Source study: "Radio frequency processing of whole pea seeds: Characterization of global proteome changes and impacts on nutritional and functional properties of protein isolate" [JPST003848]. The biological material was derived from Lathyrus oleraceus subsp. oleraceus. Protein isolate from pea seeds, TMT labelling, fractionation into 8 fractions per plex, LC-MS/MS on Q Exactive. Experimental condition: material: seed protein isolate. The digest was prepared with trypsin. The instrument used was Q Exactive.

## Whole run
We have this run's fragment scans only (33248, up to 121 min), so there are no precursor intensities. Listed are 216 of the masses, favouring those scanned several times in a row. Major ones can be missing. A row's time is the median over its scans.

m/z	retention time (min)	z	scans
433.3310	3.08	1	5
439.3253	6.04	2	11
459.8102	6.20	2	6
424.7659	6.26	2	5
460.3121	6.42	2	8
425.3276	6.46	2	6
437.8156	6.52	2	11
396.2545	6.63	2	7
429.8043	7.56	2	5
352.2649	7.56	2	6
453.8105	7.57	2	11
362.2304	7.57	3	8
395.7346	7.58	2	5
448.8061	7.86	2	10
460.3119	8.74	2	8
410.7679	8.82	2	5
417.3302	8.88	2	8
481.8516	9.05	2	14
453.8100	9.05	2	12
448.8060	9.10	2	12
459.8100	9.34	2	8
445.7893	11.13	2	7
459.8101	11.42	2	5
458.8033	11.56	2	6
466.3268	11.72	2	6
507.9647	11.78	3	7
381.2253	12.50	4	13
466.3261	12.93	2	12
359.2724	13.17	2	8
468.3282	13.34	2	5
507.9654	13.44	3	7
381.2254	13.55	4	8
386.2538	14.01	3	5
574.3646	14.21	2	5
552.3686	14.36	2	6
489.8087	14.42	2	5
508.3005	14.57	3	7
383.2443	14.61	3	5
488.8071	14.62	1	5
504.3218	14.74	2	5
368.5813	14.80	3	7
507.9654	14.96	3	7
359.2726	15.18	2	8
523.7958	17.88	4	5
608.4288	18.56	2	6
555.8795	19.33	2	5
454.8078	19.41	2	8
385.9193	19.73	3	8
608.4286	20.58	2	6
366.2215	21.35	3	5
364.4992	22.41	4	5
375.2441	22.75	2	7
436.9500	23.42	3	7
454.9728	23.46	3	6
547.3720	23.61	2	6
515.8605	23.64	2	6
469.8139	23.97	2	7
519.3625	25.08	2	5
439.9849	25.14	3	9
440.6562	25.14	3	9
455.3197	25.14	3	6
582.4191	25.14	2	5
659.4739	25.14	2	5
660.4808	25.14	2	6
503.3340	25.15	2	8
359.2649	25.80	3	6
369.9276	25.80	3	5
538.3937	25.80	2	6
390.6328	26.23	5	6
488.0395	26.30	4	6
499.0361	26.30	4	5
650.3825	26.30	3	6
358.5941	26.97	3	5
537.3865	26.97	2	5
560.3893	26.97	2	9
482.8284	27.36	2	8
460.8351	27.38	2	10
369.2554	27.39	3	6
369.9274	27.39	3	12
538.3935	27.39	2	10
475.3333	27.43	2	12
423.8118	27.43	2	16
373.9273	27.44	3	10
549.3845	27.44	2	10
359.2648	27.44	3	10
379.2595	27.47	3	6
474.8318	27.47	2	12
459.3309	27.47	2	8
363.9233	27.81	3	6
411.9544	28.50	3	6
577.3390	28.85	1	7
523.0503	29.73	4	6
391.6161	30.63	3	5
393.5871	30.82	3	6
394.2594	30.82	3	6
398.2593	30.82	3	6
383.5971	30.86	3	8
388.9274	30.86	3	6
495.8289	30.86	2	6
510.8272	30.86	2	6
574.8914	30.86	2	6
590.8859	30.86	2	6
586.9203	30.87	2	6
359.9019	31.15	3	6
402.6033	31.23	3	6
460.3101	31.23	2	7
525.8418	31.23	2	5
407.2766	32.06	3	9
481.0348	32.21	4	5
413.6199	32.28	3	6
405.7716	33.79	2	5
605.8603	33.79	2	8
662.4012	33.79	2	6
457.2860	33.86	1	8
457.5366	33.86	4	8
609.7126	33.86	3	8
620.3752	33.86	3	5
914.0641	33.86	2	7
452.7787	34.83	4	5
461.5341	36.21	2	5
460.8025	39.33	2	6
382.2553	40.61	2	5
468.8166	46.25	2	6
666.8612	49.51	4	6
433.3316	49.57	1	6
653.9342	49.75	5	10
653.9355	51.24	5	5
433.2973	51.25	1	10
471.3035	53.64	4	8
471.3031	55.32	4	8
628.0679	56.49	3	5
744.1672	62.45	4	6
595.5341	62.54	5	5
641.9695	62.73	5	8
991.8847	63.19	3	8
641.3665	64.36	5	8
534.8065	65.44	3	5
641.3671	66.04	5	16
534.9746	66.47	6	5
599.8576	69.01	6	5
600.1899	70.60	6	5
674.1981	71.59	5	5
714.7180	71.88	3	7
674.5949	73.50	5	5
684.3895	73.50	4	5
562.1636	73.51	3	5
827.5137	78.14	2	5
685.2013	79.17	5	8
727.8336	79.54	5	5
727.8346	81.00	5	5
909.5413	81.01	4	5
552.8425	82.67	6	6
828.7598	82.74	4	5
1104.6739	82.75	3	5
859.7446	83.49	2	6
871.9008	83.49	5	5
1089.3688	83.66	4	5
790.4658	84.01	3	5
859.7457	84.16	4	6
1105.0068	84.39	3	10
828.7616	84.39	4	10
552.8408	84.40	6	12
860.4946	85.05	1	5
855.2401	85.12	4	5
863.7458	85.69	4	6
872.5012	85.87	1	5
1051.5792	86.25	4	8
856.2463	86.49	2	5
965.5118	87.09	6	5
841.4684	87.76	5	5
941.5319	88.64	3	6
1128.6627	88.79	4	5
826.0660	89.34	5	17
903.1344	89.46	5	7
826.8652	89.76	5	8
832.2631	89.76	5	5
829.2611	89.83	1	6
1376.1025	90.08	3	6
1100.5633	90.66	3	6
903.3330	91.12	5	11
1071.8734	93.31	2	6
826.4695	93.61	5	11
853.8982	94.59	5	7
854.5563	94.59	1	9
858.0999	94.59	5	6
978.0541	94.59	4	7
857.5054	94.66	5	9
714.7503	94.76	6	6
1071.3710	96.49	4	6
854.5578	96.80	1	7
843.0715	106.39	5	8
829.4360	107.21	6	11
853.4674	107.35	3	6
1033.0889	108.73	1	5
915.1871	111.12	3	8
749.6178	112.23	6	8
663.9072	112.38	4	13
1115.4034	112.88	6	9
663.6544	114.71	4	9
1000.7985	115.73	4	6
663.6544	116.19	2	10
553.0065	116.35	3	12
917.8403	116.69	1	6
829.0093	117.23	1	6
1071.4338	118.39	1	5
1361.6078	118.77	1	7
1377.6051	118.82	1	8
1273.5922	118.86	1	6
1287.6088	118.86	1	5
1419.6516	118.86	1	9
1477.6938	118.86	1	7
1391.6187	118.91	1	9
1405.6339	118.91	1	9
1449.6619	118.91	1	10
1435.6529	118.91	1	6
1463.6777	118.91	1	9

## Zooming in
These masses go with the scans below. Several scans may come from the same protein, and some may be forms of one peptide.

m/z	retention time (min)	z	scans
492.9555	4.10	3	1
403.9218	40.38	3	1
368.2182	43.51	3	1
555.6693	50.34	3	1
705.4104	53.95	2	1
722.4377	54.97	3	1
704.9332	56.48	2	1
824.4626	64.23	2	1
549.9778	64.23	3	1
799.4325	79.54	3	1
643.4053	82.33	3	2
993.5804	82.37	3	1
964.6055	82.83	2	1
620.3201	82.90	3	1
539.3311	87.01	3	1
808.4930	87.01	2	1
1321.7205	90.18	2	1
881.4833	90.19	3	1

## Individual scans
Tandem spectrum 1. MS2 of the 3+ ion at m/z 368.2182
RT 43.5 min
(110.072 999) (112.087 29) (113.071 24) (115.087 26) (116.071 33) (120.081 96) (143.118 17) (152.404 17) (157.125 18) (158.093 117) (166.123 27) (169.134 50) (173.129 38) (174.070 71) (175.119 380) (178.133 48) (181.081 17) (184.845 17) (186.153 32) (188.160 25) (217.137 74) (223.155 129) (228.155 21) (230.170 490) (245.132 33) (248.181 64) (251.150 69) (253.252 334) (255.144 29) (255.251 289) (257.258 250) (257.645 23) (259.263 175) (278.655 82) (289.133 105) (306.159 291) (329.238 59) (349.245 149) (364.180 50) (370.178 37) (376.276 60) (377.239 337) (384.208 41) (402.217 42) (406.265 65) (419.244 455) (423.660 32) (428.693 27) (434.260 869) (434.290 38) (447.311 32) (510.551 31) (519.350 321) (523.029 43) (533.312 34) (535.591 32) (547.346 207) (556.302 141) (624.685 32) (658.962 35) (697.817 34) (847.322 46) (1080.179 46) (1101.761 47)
Peptide: [+229.1629]-FGIHIMR, 99%
Source protein: Alpha-galactosidase (KIW84_071543, A0A9D4ZT98)
Explained peaks:
y(1) 175.12
y(2) 306.16
y(3) 419.24
y(4) 556.30
y(4)^2+ 278.66
b(1) 377.24
b(2) 434.26
b(3) 547.35
y(1)-NH3 158.09
y(2)-NH3 289.13
y(3)-NH3 402.22
a(1) 349.25
a(2) 406.27
a(3) 519.35
int(IM-CO) 217.14
int(IH-CO) 223.16
int(IM) 245.13
int(IH) 251.15
immonium H 110.07
immonium R-NH3 112.09
immonium F 120.08
whole tag 230.17

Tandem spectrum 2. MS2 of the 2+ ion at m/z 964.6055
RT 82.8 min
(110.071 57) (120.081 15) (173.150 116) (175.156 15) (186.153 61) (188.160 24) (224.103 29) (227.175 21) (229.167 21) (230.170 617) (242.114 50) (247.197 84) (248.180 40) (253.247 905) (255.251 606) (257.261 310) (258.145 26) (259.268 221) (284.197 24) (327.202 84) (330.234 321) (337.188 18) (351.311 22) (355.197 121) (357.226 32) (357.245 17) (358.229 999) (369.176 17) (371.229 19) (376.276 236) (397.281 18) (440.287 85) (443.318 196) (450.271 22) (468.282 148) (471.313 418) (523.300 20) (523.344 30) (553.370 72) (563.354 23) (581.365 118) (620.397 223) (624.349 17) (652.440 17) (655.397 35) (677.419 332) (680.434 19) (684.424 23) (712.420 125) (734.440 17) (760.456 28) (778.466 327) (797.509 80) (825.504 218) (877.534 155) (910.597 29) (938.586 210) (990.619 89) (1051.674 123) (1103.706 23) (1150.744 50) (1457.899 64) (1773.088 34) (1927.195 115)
Peptide: [+229.1629]-QLPSGLLLVTGPFK[+229.1629], 99%
Source protein: 60S ribosomal protein L6 (KIW84_052090, A0A9D4WR70)
Explained peaks:
y(1) 376.28
y(2) 523.34
y(3) 620.40
y(4) 677.42
y(5) 778.47
y(6) 877.53
y(7) 990.62
y(8) 1103.71
y(12) 1457.90
b(1) 358.23
b(2) 471.31
b(4) 655.40
b(5) 712.42
b(6) 825.50
b(7) 938.59
b(8) 1051.67
b(9) 1150.74
y(5)-H2O 760.46
a(1) 330.23
a(2) 443.32
a(5) 684.42
a(6) 797.51
a(7) 910.60
int(PSG-H2O) 224.10
int(LL) 227.18
int(PSG) 242.11
int(SGL) 258.15
int(GLL) 284.20
int(LPSG) 355.20
int(SGLL) 371.23
int(GLLL) 397.28
int(PSGLL) 468.28
int(PSGLLL) 581.37
immonium F 120.08
whole tag 230.17

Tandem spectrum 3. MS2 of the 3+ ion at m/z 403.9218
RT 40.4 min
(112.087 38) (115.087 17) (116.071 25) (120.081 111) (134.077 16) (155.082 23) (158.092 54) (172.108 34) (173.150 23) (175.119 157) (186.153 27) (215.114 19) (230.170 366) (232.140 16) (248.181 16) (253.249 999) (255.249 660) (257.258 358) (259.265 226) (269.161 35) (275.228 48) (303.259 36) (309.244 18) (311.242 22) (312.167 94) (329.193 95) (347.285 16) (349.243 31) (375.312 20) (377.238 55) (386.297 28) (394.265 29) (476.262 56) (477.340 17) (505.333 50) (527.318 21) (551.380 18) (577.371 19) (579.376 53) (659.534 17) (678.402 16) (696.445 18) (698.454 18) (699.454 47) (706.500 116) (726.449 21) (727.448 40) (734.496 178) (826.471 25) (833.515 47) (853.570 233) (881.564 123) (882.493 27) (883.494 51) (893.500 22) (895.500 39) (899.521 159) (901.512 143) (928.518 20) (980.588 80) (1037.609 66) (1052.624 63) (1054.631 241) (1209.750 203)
Peptide: [+229.1629]-TVQIPLPGR, 15%; else [+229.1629]-FK[+229.1629]TAAGR isolated at M+1, 15%; else something unlisted, 70%
Different peptides fit this precursor.
Source protein: LysM domain-containing protein (KIW84_063139, A0A9D4W6W4), if the peptide is right
Explained peaks under the best match:
y(1) 175.12
y(2) 232.14
y(3) 329.19
b(6) 881.56
y(1)-NH3 158.09
y(2)-NH3 215.11
y(3)-NH3 312.17
a(6) 853.57
p 1209.75
immonium R-NH3 112.09
whole tag 230.17

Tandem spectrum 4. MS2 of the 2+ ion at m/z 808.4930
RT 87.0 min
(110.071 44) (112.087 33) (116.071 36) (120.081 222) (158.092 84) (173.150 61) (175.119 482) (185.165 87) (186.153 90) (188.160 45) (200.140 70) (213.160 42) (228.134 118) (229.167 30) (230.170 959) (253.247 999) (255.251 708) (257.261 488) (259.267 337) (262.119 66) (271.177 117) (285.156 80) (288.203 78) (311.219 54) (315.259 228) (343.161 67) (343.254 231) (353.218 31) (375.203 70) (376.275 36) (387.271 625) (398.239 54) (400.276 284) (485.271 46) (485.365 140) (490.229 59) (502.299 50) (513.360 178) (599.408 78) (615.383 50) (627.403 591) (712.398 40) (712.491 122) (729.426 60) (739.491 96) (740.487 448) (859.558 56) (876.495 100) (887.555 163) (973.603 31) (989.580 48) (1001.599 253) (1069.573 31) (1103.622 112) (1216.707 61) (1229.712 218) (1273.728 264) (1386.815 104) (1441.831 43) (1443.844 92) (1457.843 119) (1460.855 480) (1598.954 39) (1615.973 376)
Peptide: [+229.1629]-LGLNLFNIDVIR, 99%
Source protein: inositol-1,3,4-trisphosphate 5/6-kinase (KIW84_041840, A0A9D4XB81)
Explained peaks:
y(1) 175.12
y(2) 288.20
y(3) 387.27
y(4) 502.30
y(5) 615.38
y(6) 729.43
y(7) 876.50
y(8) 989.58
y(9) 1103.62
y(10) 1216.71
y(11) 1273.73
b(1) 343.25
b(2) 400.28
b(3) 513.36
b(4) 627.40
b(5) 740.49
b(6) 887.56
b(7) 1001.60
b(9) 1229.71
y(1)-NH3 158.09
y(2)-NH3 271.18
y(4)-NH3 485.27
y(6)-NH3 712.40
a(1) 315.26
a(3) 485.37
a(4) 599.41
a(5) 712.49
a(6) 859.56
a(7) 973.60
p 1615.97
int(VI-CO) 185.17
int(LN-CO) 200.14
int(VI) 213.16
int(LN) 228.13
int(FN) 262.12
int(GLN) 285.16
int(NID) 343.16
int(NLF) 375.20
int(GLNL) 398.24
int(FNID) 490.23
immonium R-NH3 112.09
immonium F 120.08
whole tag 230.17

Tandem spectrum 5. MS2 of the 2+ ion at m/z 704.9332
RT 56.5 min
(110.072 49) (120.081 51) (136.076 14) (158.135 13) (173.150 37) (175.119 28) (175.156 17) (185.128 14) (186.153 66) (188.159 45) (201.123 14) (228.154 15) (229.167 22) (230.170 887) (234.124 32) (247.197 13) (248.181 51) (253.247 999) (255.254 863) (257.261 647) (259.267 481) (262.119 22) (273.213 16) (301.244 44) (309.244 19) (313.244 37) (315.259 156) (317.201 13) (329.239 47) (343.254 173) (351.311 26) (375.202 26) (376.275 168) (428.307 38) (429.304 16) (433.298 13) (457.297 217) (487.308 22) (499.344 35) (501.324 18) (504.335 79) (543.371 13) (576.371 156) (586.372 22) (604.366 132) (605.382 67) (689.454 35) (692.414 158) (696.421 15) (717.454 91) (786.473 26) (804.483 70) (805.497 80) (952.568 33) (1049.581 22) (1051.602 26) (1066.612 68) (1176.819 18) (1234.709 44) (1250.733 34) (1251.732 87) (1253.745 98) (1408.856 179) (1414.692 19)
Peptide: [+229.1629]-INFLSTQK[+229.1629], 99%
Source protein: NADH dehydrogenase [ubiquinone] iron-sulfur protein 4, mitochondrial (KIW84_042509, A0A9D4XCW7)
Explained peaks:
y(1) 376.28
y(2) 504.34
y(3) 605.38
y(4) 692.41
y(5) 805.50
y(6) 952.57
y(7) 1066.61
b(1) 343.25
b(2) 457.30
b(3) 604.37
b(4) 717.45
b(5) 804.48
y(2)-NH3 487.31
y(7)-NH3 1049.58
b(5)-H2O 786.47
a(1) 315.26
a(2) 429.30
a(3) 576.37
a(4) 689.45
p-NH3^2+ 696.42
p 1408.86
int(NFL) 375.20
immonium F 120.08
whole tag 230.17

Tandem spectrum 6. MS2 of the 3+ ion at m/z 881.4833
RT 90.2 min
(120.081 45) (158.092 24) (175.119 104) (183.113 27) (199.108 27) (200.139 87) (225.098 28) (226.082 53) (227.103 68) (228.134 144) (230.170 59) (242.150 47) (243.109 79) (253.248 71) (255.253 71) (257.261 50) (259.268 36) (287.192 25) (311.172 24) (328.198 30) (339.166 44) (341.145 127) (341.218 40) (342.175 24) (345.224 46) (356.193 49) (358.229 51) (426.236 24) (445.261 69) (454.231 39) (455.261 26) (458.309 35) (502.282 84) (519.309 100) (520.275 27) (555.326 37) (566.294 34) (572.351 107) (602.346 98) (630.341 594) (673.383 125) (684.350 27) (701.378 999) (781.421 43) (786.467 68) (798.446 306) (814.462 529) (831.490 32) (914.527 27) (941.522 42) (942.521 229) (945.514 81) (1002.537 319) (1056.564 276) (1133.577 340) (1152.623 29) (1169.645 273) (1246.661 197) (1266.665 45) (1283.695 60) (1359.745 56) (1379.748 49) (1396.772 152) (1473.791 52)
Peptide: [+229.1629]-GASGQALQNLNLIMGFPENLGLR, 99%
Source protein: Probable N-acetyl-gamma-glutamyl-phosphate reductase, chloroplastic (KIW84_063014, A0A9D5A921)
Explained peaks:
y(1) 175.12
y(3) 345.22
y(4) 458.31
y(5) 572.35
y(7) 798.45
y(8) 945.51
y(9) 1002.54
y(10) 1133.58
y(11) 1246.66
y(12) 1359.75
y(13) 1473.79
b(1) 287.19
b(2) 358.23
b(3) 445.26
b(4) 502.28
b(5) 630.34
b(6) 701.38
b(7) 814.46
b(8) 942.52
b(9) 1056.56
b(10) 1169.65
b(11) 1283.70
b(12) 1396.77
y(1)-NH3 158.09
y(3)-NH3 328.20
y(5)-NH3 555.33
y(7)-NH3 781.42
b(6)-NH3 684.35
b(10)-NH3 1152.62
b(11)-NH3 1266.67
b(12)-NH3 1379.75
a(5) 602.35
a(6) 673.38
a(7) 786.47
a(8) 914.53
int(PE-CO) 199.11
int(NL-CO) 200.14
int(PE) 227.10
int(NL) 228.13
int(LQ) 242.15
int(QN) 243.11
int(PEN) 341.15
int(LNL) 341.22
int(NLN) 342.18
int(LQN) 356.19
int(PENL) 454.23
int(NLNL) 455.26
immonium F 120.08
whole tag 230.17

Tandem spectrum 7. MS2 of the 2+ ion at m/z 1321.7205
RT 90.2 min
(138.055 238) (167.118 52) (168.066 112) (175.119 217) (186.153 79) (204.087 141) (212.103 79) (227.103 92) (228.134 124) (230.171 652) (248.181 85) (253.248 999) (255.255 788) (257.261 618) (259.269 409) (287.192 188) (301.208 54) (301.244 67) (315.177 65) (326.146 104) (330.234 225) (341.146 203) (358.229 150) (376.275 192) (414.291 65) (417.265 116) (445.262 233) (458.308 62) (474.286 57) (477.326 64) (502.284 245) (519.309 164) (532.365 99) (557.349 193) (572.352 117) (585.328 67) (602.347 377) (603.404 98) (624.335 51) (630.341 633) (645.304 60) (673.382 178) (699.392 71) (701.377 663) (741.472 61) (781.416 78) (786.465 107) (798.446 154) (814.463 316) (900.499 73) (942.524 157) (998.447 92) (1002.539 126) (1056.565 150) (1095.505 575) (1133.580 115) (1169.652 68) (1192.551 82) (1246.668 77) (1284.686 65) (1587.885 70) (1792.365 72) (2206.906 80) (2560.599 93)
The same neutral mass as scan 6, at another charge and at about the same time. Recurring here: that scan's b(10), y(1), y(4), y(5), y(7), y(9), y(10) and y(11).
Peptide: [+229.1629]-GASGQALQNLNLIMGFPENLGLR, 99%
Source protein: Probable N-acetyl-gamma-glutamyl-phosphate reductase, chloroplastic (KIW84_063014, A0A9D5A921)
Explained peaks:
y(1) 175.12
y(4) 458.31
y(5) 572.35
y(7) 798.45
y(9) 1002.54
y(10) 1133.58
y(11) 1246.67
b(1) 287.19
b(2) 358.23
b(3) 445.26
b(4) 502.28
b(5) 630.34
b(6) 701.38
b(7) 814.46
b(8) 942.52
b(9) 1056.57
b(10) 1169.65
y(7)-NH3 781.42
a(2) 330.23
a(3) 417.27
a(4) 474.29
a(5) 602.35
a(6) 673.38
a(7) 786.47
int(PEN) 341.15
int(PENLGL) 624.34
whole tag 230.17

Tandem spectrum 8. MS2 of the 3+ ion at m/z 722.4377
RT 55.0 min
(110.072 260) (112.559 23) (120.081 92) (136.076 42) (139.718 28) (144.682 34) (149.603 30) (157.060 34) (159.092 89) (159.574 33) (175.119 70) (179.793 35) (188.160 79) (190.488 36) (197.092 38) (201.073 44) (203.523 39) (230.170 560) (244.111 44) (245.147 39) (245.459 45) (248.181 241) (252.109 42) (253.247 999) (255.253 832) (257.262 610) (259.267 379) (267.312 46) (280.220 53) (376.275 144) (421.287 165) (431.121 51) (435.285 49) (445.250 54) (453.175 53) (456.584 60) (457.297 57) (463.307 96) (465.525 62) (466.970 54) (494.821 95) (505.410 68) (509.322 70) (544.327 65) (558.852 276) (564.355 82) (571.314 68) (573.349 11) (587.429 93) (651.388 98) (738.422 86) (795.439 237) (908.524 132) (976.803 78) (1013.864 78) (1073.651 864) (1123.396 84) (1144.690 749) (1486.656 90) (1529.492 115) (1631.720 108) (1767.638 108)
Peptide: [+229.1629]-K[+229.1629]PGGAFGALLGSSTSK[+229.1629], 99%
Source protein: HRDC domain-containing protein (KIW84_012312, A0A9D5BH93)
Explained peaks:
y(1) 376.28
y(2) 463.31
y(3) 564.36
y(4) 651.39
y(5) 738.42
y(6) 795.44
y(7) 908.52
b(1) 587.43
b(5)^2+ 435.29
b(7) 1073.65
b(8) 1144.69
immonium F 120.08
whole tag 230.17

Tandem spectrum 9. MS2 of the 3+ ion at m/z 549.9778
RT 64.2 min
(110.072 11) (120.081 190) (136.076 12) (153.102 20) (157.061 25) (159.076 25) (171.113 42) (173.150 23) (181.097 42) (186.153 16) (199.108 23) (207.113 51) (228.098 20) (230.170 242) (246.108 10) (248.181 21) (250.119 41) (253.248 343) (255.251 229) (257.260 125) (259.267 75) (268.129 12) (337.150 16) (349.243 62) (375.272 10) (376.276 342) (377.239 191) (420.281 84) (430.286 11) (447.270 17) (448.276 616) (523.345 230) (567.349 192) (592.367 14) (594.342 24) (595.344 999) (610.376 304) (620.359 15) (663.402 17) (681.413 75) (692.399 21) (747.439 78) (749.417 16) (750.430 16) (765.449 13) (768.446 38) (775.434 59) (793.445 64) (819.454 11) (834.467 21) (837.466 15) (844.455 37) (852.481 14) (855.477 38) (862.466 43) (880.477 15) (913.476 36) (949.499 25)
Peptide: [+229.1629]-FAFPTSSASFK[+229.1629], 99%
Source protein: DUF7733 domain-containing protein (KIW84_051905, A0A9D4WNB4)
Explained peaks:
y(1) 376.28
y(2) 523.35
y(3) 610.38
y(4) 681.41
y(5) 768.45
y(6) 855.48
b(1) 377.24
b(2) 448.28
b(3) 595.34
b(4) 692.40
b(5) 793.45
b(6) 880.48
y(3)-H2O 592.37
y(4)-H2O 663.40
y(5)-H2O 750.43
y(6)-H2O 837.47
b(5)-H2O 775.43
b(6)-H2O 862.47
b(7)-H2O 949.50
a(1) 349.24
a(2) 420.28
a(3) 567.35
a(5) 765.45
a(6) 852.48
int(SA) 159.08
int(PT-CO) 171.11
int(PT-H2O) 181.10
int(PT) 199.11
int(SSA-H2O) 228.10
int(SSA) 246.11
immonium F 120.08
whole tag 230.17

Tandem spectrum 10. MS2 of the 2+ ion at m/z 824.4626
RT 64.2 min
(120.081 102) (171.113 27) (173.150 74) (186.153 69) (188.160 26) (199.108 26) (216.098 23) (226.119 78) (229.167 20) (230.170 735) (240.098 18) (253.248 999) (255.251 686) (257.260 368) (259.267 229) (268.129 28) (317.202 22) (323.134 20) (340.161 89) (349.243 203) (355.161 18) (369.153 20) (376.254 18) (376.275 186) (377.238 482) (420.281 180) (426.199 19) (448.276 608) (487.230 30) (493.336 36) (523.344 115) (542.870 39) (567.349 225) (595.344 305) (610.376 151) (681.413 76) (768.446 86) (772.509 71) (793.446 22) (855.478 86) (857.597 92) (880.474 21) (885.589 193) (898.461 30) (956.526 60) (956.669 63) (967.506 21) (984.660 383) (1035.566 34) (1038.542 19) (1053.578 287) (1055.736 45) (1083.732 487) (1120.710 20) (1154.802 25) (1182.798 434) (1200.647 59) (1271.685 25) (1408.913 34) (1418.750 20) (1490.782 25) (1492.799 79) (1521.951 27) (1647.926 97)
The same neutral mass as scan 9, at another charge and at about the same time. Shared peaks include scan 9's b(5), b(6), y(1), y(2), y(3), y(4), y(5) and y(6).
Peptide: [+229.1629]-FAFPTSSASFK[+229.1629], 99%
Source protein: DUF7733 domain-containing protein (KIW84_051905, A0A9D4WNB4)
Explained peaks:
y(1) 376.28
y(2) 523.34
y(3) 610.38
y(4) 681.41
y(5) 768.45
y(6) 855.48
y(7) 956.53
y(8) 1053.58
y(9) 1200.65
y(10) 1271.69
b(1) 377.24
b(2) 448.28
b(3) 595.34
b(5) 793.45
b(6) 880.47
b(7) 967.51
b(8) 1038.54
y(8)-H2O 1035.57
a(1) 349.24
a(2) 420.28
a(3) 567.35
immonium F 120.08
whole tag 230.17

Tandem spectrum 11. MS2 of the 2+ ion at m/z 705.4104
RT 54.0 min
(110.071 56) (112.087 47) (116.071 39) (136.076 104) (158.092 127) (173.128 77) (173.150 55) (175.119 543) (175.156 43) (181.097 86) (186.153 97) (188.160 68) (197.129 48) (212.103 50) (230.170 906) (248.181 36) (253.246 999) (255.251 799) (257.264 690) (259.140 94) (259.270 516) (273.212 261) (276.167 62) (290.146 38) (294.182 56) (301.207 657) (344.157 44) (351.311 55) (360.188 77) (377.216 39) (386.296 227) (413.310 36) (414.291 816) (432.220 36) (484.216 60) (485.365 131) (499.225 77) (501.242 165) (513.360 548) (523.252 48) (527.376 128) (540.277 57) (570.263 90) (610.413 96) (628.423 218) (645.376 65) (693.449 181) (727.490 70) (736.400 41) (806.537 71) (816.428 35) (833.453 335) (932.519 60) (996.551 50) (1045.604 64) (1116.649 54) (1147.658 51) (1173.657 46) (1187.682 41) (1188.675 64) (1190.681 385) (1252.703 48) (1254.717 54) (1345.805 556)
Peptide: [+229.1629]-ALVPM[+15.9949]IYTTR, 90%
Source protein: DUF7733 domain-containing protein (KIW84_051905, A0A9D4WNB4)
Explained peaks:
y(1) 175.12
y(2) 276.17
y(3) 377.22
y(4) 540.28
b(1) 301.21
b(2) 414.29
b(3) 513.36
b(4) 610.41
y(1)-NH3 158.09
y(2)-NH3 259.14
y(3)-NH3 360.19
y(4)-NH3 523.25
y(6)-CH4SO 736.40
y(7)-CH4SO 833.45
y(8)-CH4SO 932.52
y(9)-CH4SO 1045.60
b(5)-CH4SO 693.45
b(6)-CH4SO 806.54
a(1) 273.21
a(2) 386.30
a(3) 485.37
immonium R-NH3 112.09
immonium Y 136.08
whole tag 230.17

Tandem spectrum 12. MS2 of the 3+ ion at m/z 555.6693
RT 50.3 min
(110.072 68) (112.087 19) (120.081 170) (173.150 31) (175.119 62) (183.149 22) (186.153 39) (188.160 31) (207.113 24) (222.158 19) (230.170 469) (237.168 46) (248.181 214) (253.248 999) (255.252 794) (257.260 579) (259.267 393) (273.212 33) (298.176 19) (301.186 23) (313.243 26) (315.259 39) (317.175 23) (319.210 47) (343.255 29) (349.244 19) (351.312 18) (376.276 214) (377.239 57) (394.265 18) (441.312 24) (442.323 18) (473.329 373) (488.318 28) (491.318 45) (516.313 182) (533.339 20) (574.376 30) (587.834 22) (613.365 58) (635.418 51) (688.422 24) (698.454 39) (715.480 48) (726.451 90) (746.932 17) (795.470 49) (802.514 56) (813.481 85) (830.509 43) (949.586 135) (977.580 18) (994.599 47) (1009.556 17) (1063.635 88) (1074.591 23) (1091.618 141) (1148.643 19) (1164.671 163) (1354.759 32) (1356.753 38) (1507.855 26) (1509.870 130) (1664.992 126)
Peptide: [+229.1629]-FRPLSFNTPK[+229.1629], 99%
Source protein: Uncharacterized protein (KIW84_012013, A0A9D5BGI8)
Explained peaks:
y(1) 376.28
y(2) 473.33
y(2)^2+ 237.17
y(3) 574.38
y(4) 688.42
b(1) 377.24
b(2) 533.34
b(5) 830.51
b(6) 977.58
b(7) 1091.62
b(2)-NH3 516.31
b(3)-NH3 613.37
b(4)-NH3 726.45
b(5)-NH3 813.48
b(7)-NH3 1074.59
b(8)-H2O^2+ 587.83
a(1) 349.24
a(5) 802.51
a(6) 949.59
p 1664.99
int(PLS) 298.18
immonium R-NH3 112.09
immonium F 120.08
whole tag 230.17

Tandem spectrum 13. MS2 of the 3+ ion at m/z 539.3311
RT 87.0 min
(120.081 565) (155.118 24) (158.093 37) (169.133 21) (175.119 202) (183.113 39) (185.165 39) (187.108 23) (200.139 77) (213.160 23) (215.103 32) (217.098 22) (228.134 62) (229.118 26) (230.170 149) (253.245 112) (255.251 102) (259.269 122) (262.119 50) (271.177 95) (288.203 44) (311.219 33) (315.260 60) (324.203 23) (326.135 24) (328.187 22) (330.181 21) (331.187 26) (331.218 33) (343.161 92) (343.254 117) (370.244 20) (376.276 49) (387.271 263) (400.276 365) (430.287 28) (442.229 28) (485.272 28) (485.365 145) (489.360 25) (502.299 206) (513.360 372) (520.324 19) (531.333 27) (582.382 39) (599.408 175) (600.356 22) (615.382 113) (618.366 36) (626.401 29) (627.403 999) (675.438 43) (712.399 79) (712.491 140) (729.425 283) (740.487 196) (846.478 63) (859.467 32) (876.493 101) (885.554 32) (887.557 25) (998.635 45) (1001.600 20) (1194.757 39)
The same neutral mass as scan 4, at another charge and at about the same time. The peaks in common include scan 4's b(7), y(1), y(2), y(3), y(4), y(5), y(6) and y(7).
Peptide: [+229.1629]-LGLNLFNIDVIR, 99%
Source protein: inositol-1,3,4-trisphosphate 5/6-kinase (KIW84_041840, A0A9D4XB81)
Explained peaks:
y(1) 175.12
y(2) 288.20
y(3) 387.27
y(4) 502.30
y(5) 615.38
y(6) 729.43
y(7) 876.49
b(1) 343.25
b(2) 400.28
b(3) 513.36
b(4) 627.40
b(5) 740.49
b(6) 887.56
b(7) 1001.60
y(1)-NH3 158.09
y(2)-NH3 271.18
y(3)-NH3 370.24
y(4)-NH3 485.27
y(6)-NH3 712.40
y(7)-NH3 859.47
a(1) 315.26
a(3) 485.37
a(4) 599.41
a(5) 712.49
int(VI-CO) 185.17
int(DV-CO) 187.11
int(LN-CO) 200.14
int(VI) 213.16
int(DV) 215.10
int(LN) 228.13
int(ID) 229.12
int(FN) 262.12
int(IDV) 328.19
int(NID) 343.16
int(NIDV) 442.23
immonium F 120.08
whole tag 230.17

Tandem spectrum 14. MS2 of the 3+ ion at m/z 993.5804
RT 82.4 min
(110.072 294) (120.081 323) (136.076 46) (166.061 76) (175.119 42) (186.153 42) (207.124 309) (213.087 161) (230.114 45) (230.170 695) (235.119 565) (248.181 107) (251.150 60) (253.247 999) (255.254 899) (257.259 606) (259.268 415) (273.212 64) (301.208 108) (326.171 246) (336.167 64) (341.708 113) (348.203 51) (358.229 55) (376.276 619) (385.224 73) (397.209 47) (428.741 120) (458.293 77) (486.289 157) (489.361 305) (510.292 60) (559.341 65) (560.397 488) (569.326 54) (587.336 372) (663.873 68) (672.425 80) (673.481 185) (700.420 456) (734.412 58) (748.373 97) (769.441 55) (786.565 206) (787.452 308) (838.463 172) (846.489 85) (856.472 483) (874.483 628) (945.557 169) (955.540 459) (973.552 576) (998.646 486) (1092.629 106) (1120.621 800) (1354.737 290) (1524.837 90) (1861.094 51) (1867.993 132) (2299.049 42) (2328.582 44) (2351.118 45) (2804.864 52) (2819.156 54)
Peptide: [+229.1629]-AGQTISSVFPHLGTQNLPDLIAIK[+229.1629], 99%
Source protein: Probable N-acetyl-gamma-glutamyl-phosphate reductase, chloroplastic (KIW84_063014, A0A9D5A921)
Explained peaks:
y(1) 376.28
y(2) 489.36
y(3) 560.40
y(4) 673.48
y(5) 786.57
y(7) 998.65
b(1) 301.21
b(2) 358.23
b(3) 486.29
b(4) 587.34
b(5) 700.42
b(6) 787.45
b(7) 874.48
b(8) 973.55
b(9) 1120.62
b(11) 1354.74
b(12)^2+ 734.41
b(13) 1524.84
b(16) 1867.99
b(4)-H2O 569.33
b(6)-H2O 769.44
b(7)-H2O 856.47
b(8)-H2O 955.54
a(1) 273.21
a(3) 458.29
a(4) 559.34
a(5) 672.43
a(7) 846.49
a(8) 945.56
a(9) 1092.63
int(PH-CO) 207.12
int(PD) 213.09
int(QT) 230.11
int(PH) 235.12
int(HL) 251.15
int(LPD) 326.17
int(PHL) 348.20
int(PDLIA) 510.29
immonium H 110.07
immonium F 120.08
whole tag 230.17

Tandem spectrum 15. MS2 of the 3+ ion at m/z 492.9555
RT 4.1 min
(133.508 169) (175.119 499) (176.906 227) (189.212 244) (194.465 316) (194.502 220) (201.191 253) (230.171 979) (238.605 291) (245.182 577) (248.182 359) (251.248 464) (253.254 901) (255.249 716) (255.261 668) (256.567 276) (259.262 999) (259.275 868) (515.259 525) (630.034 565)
Peptide: none found

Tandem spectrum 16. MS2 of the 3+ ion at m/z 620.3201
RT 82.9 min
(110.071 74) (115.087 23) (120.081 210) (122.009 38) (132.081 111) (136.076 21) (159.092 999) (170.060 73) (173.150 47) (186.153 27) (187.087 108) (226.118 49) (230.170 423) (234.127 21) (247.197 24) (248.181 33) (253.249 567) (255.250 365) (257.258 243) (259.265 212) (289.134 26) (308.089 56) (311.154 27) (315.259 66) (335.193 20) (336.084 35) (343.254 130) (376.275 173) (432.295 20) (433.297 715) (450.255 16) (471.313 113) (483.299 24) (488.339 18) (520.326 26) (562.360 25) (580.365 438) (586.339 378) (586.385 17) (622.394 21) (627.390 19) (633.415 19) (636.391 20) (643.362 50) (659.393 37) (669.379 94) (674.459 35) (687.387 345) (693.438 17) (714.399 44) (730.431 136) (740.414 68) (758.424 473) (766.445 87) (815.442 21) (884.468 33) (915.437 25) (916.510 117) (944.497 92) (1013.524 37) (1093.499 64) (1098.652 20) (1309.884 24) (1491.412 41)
Peptide: [+229.1629]-IQDTAWC[+45.9877]WFGK[+229.1629], 45%; else [+229.1629]-LQDTAWC[+45.9877]WFGK[+229.1629], 45%
The sequence fits with Ile and with Leu.
Source protein: DUF7733 domain-containing protein (KIW84_051905, A0A9D4WNB4)
Explained peaks under the best match:
y(1) 376.28
y(2) 433.30
y(3) 580.37
y(4) 766.45
y(5) 915.44
b(1) 343.25
b(2) 471.31
b(3) 586.34
b(4) 687.39
b(5) 758.42
b(6) 944.50
b(7) 1093.50
b(4)-H2O 669.38
b(5)-H2O 740.41
a(1) 315.26
a(4) 659.39
a(5) 730.43
a(6) 916.51
int(WC[+45.9877]-CO) 308.09
int(WC[+45.9877]) 336.08
immonium F 120.08
immonium W 159.09
whole tag 230.17

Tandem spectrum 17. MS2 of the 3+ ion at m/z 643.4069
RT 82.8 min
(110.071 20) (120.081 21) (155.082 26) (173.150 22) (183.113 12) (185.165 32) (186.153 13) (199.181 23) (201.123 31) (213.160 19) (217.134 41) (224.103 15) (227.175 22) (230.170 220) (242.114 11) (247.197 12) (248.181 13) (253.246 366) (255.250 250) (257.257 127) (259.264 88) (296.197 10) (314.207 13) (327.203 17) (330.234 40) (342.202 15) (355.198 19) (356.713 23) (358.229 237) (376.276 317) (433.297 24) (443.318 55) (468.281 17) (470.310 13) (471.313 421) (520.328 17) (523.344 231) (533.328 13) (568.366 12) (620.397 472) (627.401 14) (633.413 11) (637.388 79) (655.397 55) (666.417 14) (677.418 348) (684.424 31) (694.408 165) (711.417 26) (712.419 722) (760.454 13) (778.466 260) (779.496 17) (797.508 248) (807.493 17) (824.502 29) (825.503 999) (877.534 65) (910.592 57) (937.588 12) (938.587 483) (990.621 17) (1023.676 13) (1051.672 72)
Same neutral mass as scan 2, in a different charge state and at about the same time. Shared peaks include scan 2's b(8), y(1), y(2), y(3), y(4), y(5), y(6) and y(7).
Peptide: [+229.1629]-QLPSGLLLVTGPFK[+229.1629], 99%
Source protein: 60S ribosomal protein L6 (KIW84_052090, A0A9D4WR70)
Explained peaks:
y(1) 376.28
y(2) 523.34
y(3) 620.40
y(4) 677.42
y(5) 778.47
y(6) 877.53
y(7) 990.62
b(1) 358.23
b(2) 471.31
b(3) 568.37
b(4) 655.40
b(5) 712.42
b(6) 825.50
b(7) 938.59
b(8) 1051.67
y(5)-H2O 760.45
b(5)-H2O 694.41
b(6)-H2O 807.49
a(1) 330.23
a(2) 443.32
a(4) 627.40
a(5) 684.42
a(6) 797.51
a(7) 910.59
a(8) 1023.68
int(GP) 155.08
int(VT-H2O) 183.11
int(LV-CO) 185.17
int(LL-CO) 199.18
int(VT) 201.12
int(LV) 213.16
int(PSG-H2O) 224.10
int(LL) 227.18
int(PSG) 242.11
int(LVT-H2O) 296.20
int(LVT) 314.21
int(LPSG) 355.20
int(PSGLL) 468.28
immonium F 120.08
whole tag 230.17

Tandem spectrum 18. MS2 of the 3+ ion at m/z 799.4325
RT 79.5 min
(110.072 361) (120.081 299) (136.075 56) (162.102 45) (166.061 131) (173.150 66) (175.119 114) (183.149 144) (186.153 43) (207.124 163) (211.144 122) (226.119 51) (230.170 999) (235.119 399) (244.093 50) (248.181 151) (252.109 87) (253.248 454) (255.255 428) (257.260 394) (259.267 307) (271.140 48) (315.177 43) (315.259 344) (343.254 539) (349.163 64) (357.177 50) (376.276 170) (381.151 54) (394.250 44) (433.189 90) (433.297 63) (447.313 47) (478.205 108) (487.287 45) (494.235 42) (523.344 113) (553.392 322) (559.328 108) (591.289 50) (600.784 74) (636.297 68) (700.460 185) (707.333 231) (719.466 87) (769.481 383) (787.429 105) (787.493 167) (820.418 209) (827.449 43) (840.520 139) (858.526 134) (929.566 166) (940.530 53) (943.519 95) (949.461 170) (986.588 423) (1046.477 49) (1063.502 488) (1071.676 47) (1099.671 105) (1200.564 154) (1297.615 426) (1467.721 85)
Peptide: [+229.1629]-IPLFSAAGLPHNEIAAQIC[+45.9877]R, 90%
Source protein: Vacuolar proton pump subunit B (KIW84_066255, A0A9D4WFA1)
Explained peaks:
y(1) 175.12
y(5) 636.30
y(6) 707.33
y(7) 820.42
y(8) 949.46
y(9) 1063.50
y(10) 1200.56
y(10)^2+ 600.78
y(11) 1297.62
y(13) 1467.72
b(1) 343.25
b(3) 553.39
b(4) 700.46
b(5) 787.49
b(6) 858.53
b(7) 929.57
b(8) 986.59
b(9) 1099.67
y(9)-NH3 1046.48
b(5)-H2O 769.48
b(6)-H2O 840.52
a(1) 315.26
a(9) 1071.68
int(PL-CO) 183.15
int(PH-CO) 207.12
int(PL) 211.14
int(PH) 235.12
int(NE) 244.09
int(HN) 252.11
int(AAQ) 271.14
int(PHN) 349.16
int(NEI) 357.18
int(HNE) 381.15
int(PHNE) 478.21
int(HNEI) 494.24
int(PHNEI) 591.29
immonium H 110.07
immonium F 120.08
whole tag 230.17

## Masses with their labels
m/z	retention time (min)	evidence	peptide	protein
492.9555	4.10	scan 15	no label	-
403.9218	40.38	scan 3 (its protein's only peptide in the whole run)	[+229.1629]-TVQIPLPGR (only a guess)	LysM domain-containing protein (A0A9D4W6W4), if the peptide is right (rests on one peptide)
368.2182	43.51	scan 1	[+229.1629]-FGIHIMR	Alpha-galactosidase (A0A9D4ZT98)
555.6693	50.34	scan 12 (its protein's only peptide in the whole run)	[+229.1629]-FRPLSFNTPK[+229.1629]	Uncharacterized protein (A0A9D5BGI8) (rests on one peptide)
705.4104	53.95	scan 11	[+229.1629]-ALVPM[+15.9949]IYTTR	DUF7733 domain-containing protein (A0A9D4WNB4)
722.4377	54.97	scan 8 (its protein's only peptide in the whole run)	[+229.1629]-K[+229.1629]PGGAFGALLGSSTSK[+229.1629]	HRDC domain-containing protein (A0A9D5BH93) (rests on one peptide)
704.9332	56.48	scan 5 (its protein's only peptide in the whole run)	[+229.1629]-INFLSTQK[+229.1629]	NADH dehydrogenase [ubiquinone] iron-sulfur protein 4, mitochondrial (A0A9D4XCW7) (rests on one peptide)
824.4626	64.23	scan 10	[+229.1629]-FAFPTSSASFK[+229.1629]	DUF7733 domain-containing protein (A0A9D4WNB4)
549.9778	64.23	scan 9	[+229.1629]-FAFPTSSASFK[+229.1629]	DUF7733 domain-containing protein (A0A9D4WNB4)
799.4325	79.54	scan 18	[+229.1629]-IPLFSAAGLPHNEIAAQIC[+45.9877]R	Vacuolar proton pump subunit B (A0A9D4WFA1)
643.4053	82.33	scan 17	[+229.1629]-QLPSGLLLVTGPFK[+229.1629]	60S ribosomal protein L6 (A0A9D4WR70)
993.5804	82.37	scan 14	[+229.1629]-AGQTISSVFPHLGTQNLPDLIAIK[+229.1629]	Probable N-acetyl-gamma-glutamyl-phosphate reductase, chloroplastic (A0A9D5A921)
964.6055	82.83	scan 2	[+229.1629]-QLPSGLLLVTGPFK[+229.1629]	60S ribosomal protein L6 (A0A9D4WR70)
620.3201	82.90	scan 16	[+229.1629]-IQDTAWC[+45.9877]WFGK[+229.1629] (I or L uncertain)	DUF7733 domain-containing protein (A0A9D4WNB4)
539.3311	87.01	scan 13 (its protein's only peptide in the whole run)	[+229.1629]-LGLNLFNIDVIR	inositol-1,3,4-trisphosphate 5/6-kinase (A0A9D4XB81) (rests on one peptide)
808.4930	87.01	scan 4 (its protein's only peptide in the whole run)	[+229.1629]-LGLNLFNIDVIR	inositol-1,3,4-trisphosphate 5/6-kinase (A0A9D4XB81) (rests on one peptide)
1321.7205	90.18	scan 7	[+229.1629]-GASGQALQNLNLIMGFPENLGLR	Probable N-acetyl-gamma-glutamyl-phosphate reductase, chloroplastic (A0A9D5A921)
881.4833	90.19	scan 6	[+229.1629]-GASGQALQNLNLIMGFPENLGLR	Probable N-acetyl-gamma-glutamyl-phosphate reductase, chloroplastic (A0A9D5A921)

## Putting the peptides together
- Scans 6, 7 and 14: 2 peptides of Probable N-acetyl-gamma-glutamyl-phosphate reductase, chloroplastic (KIW84_063014, A0A9D5A921). These scans cover residues 107-130 and 385-407 of its 413 residues.
- Scans 9, 10, 11 and 16: 3 peptides of DUF7733 domain-containing protein (KIW84_051905, A0A9D4WNB4). These scans cover residues 151-161, 239-248 and 297-307 of its 368 residues.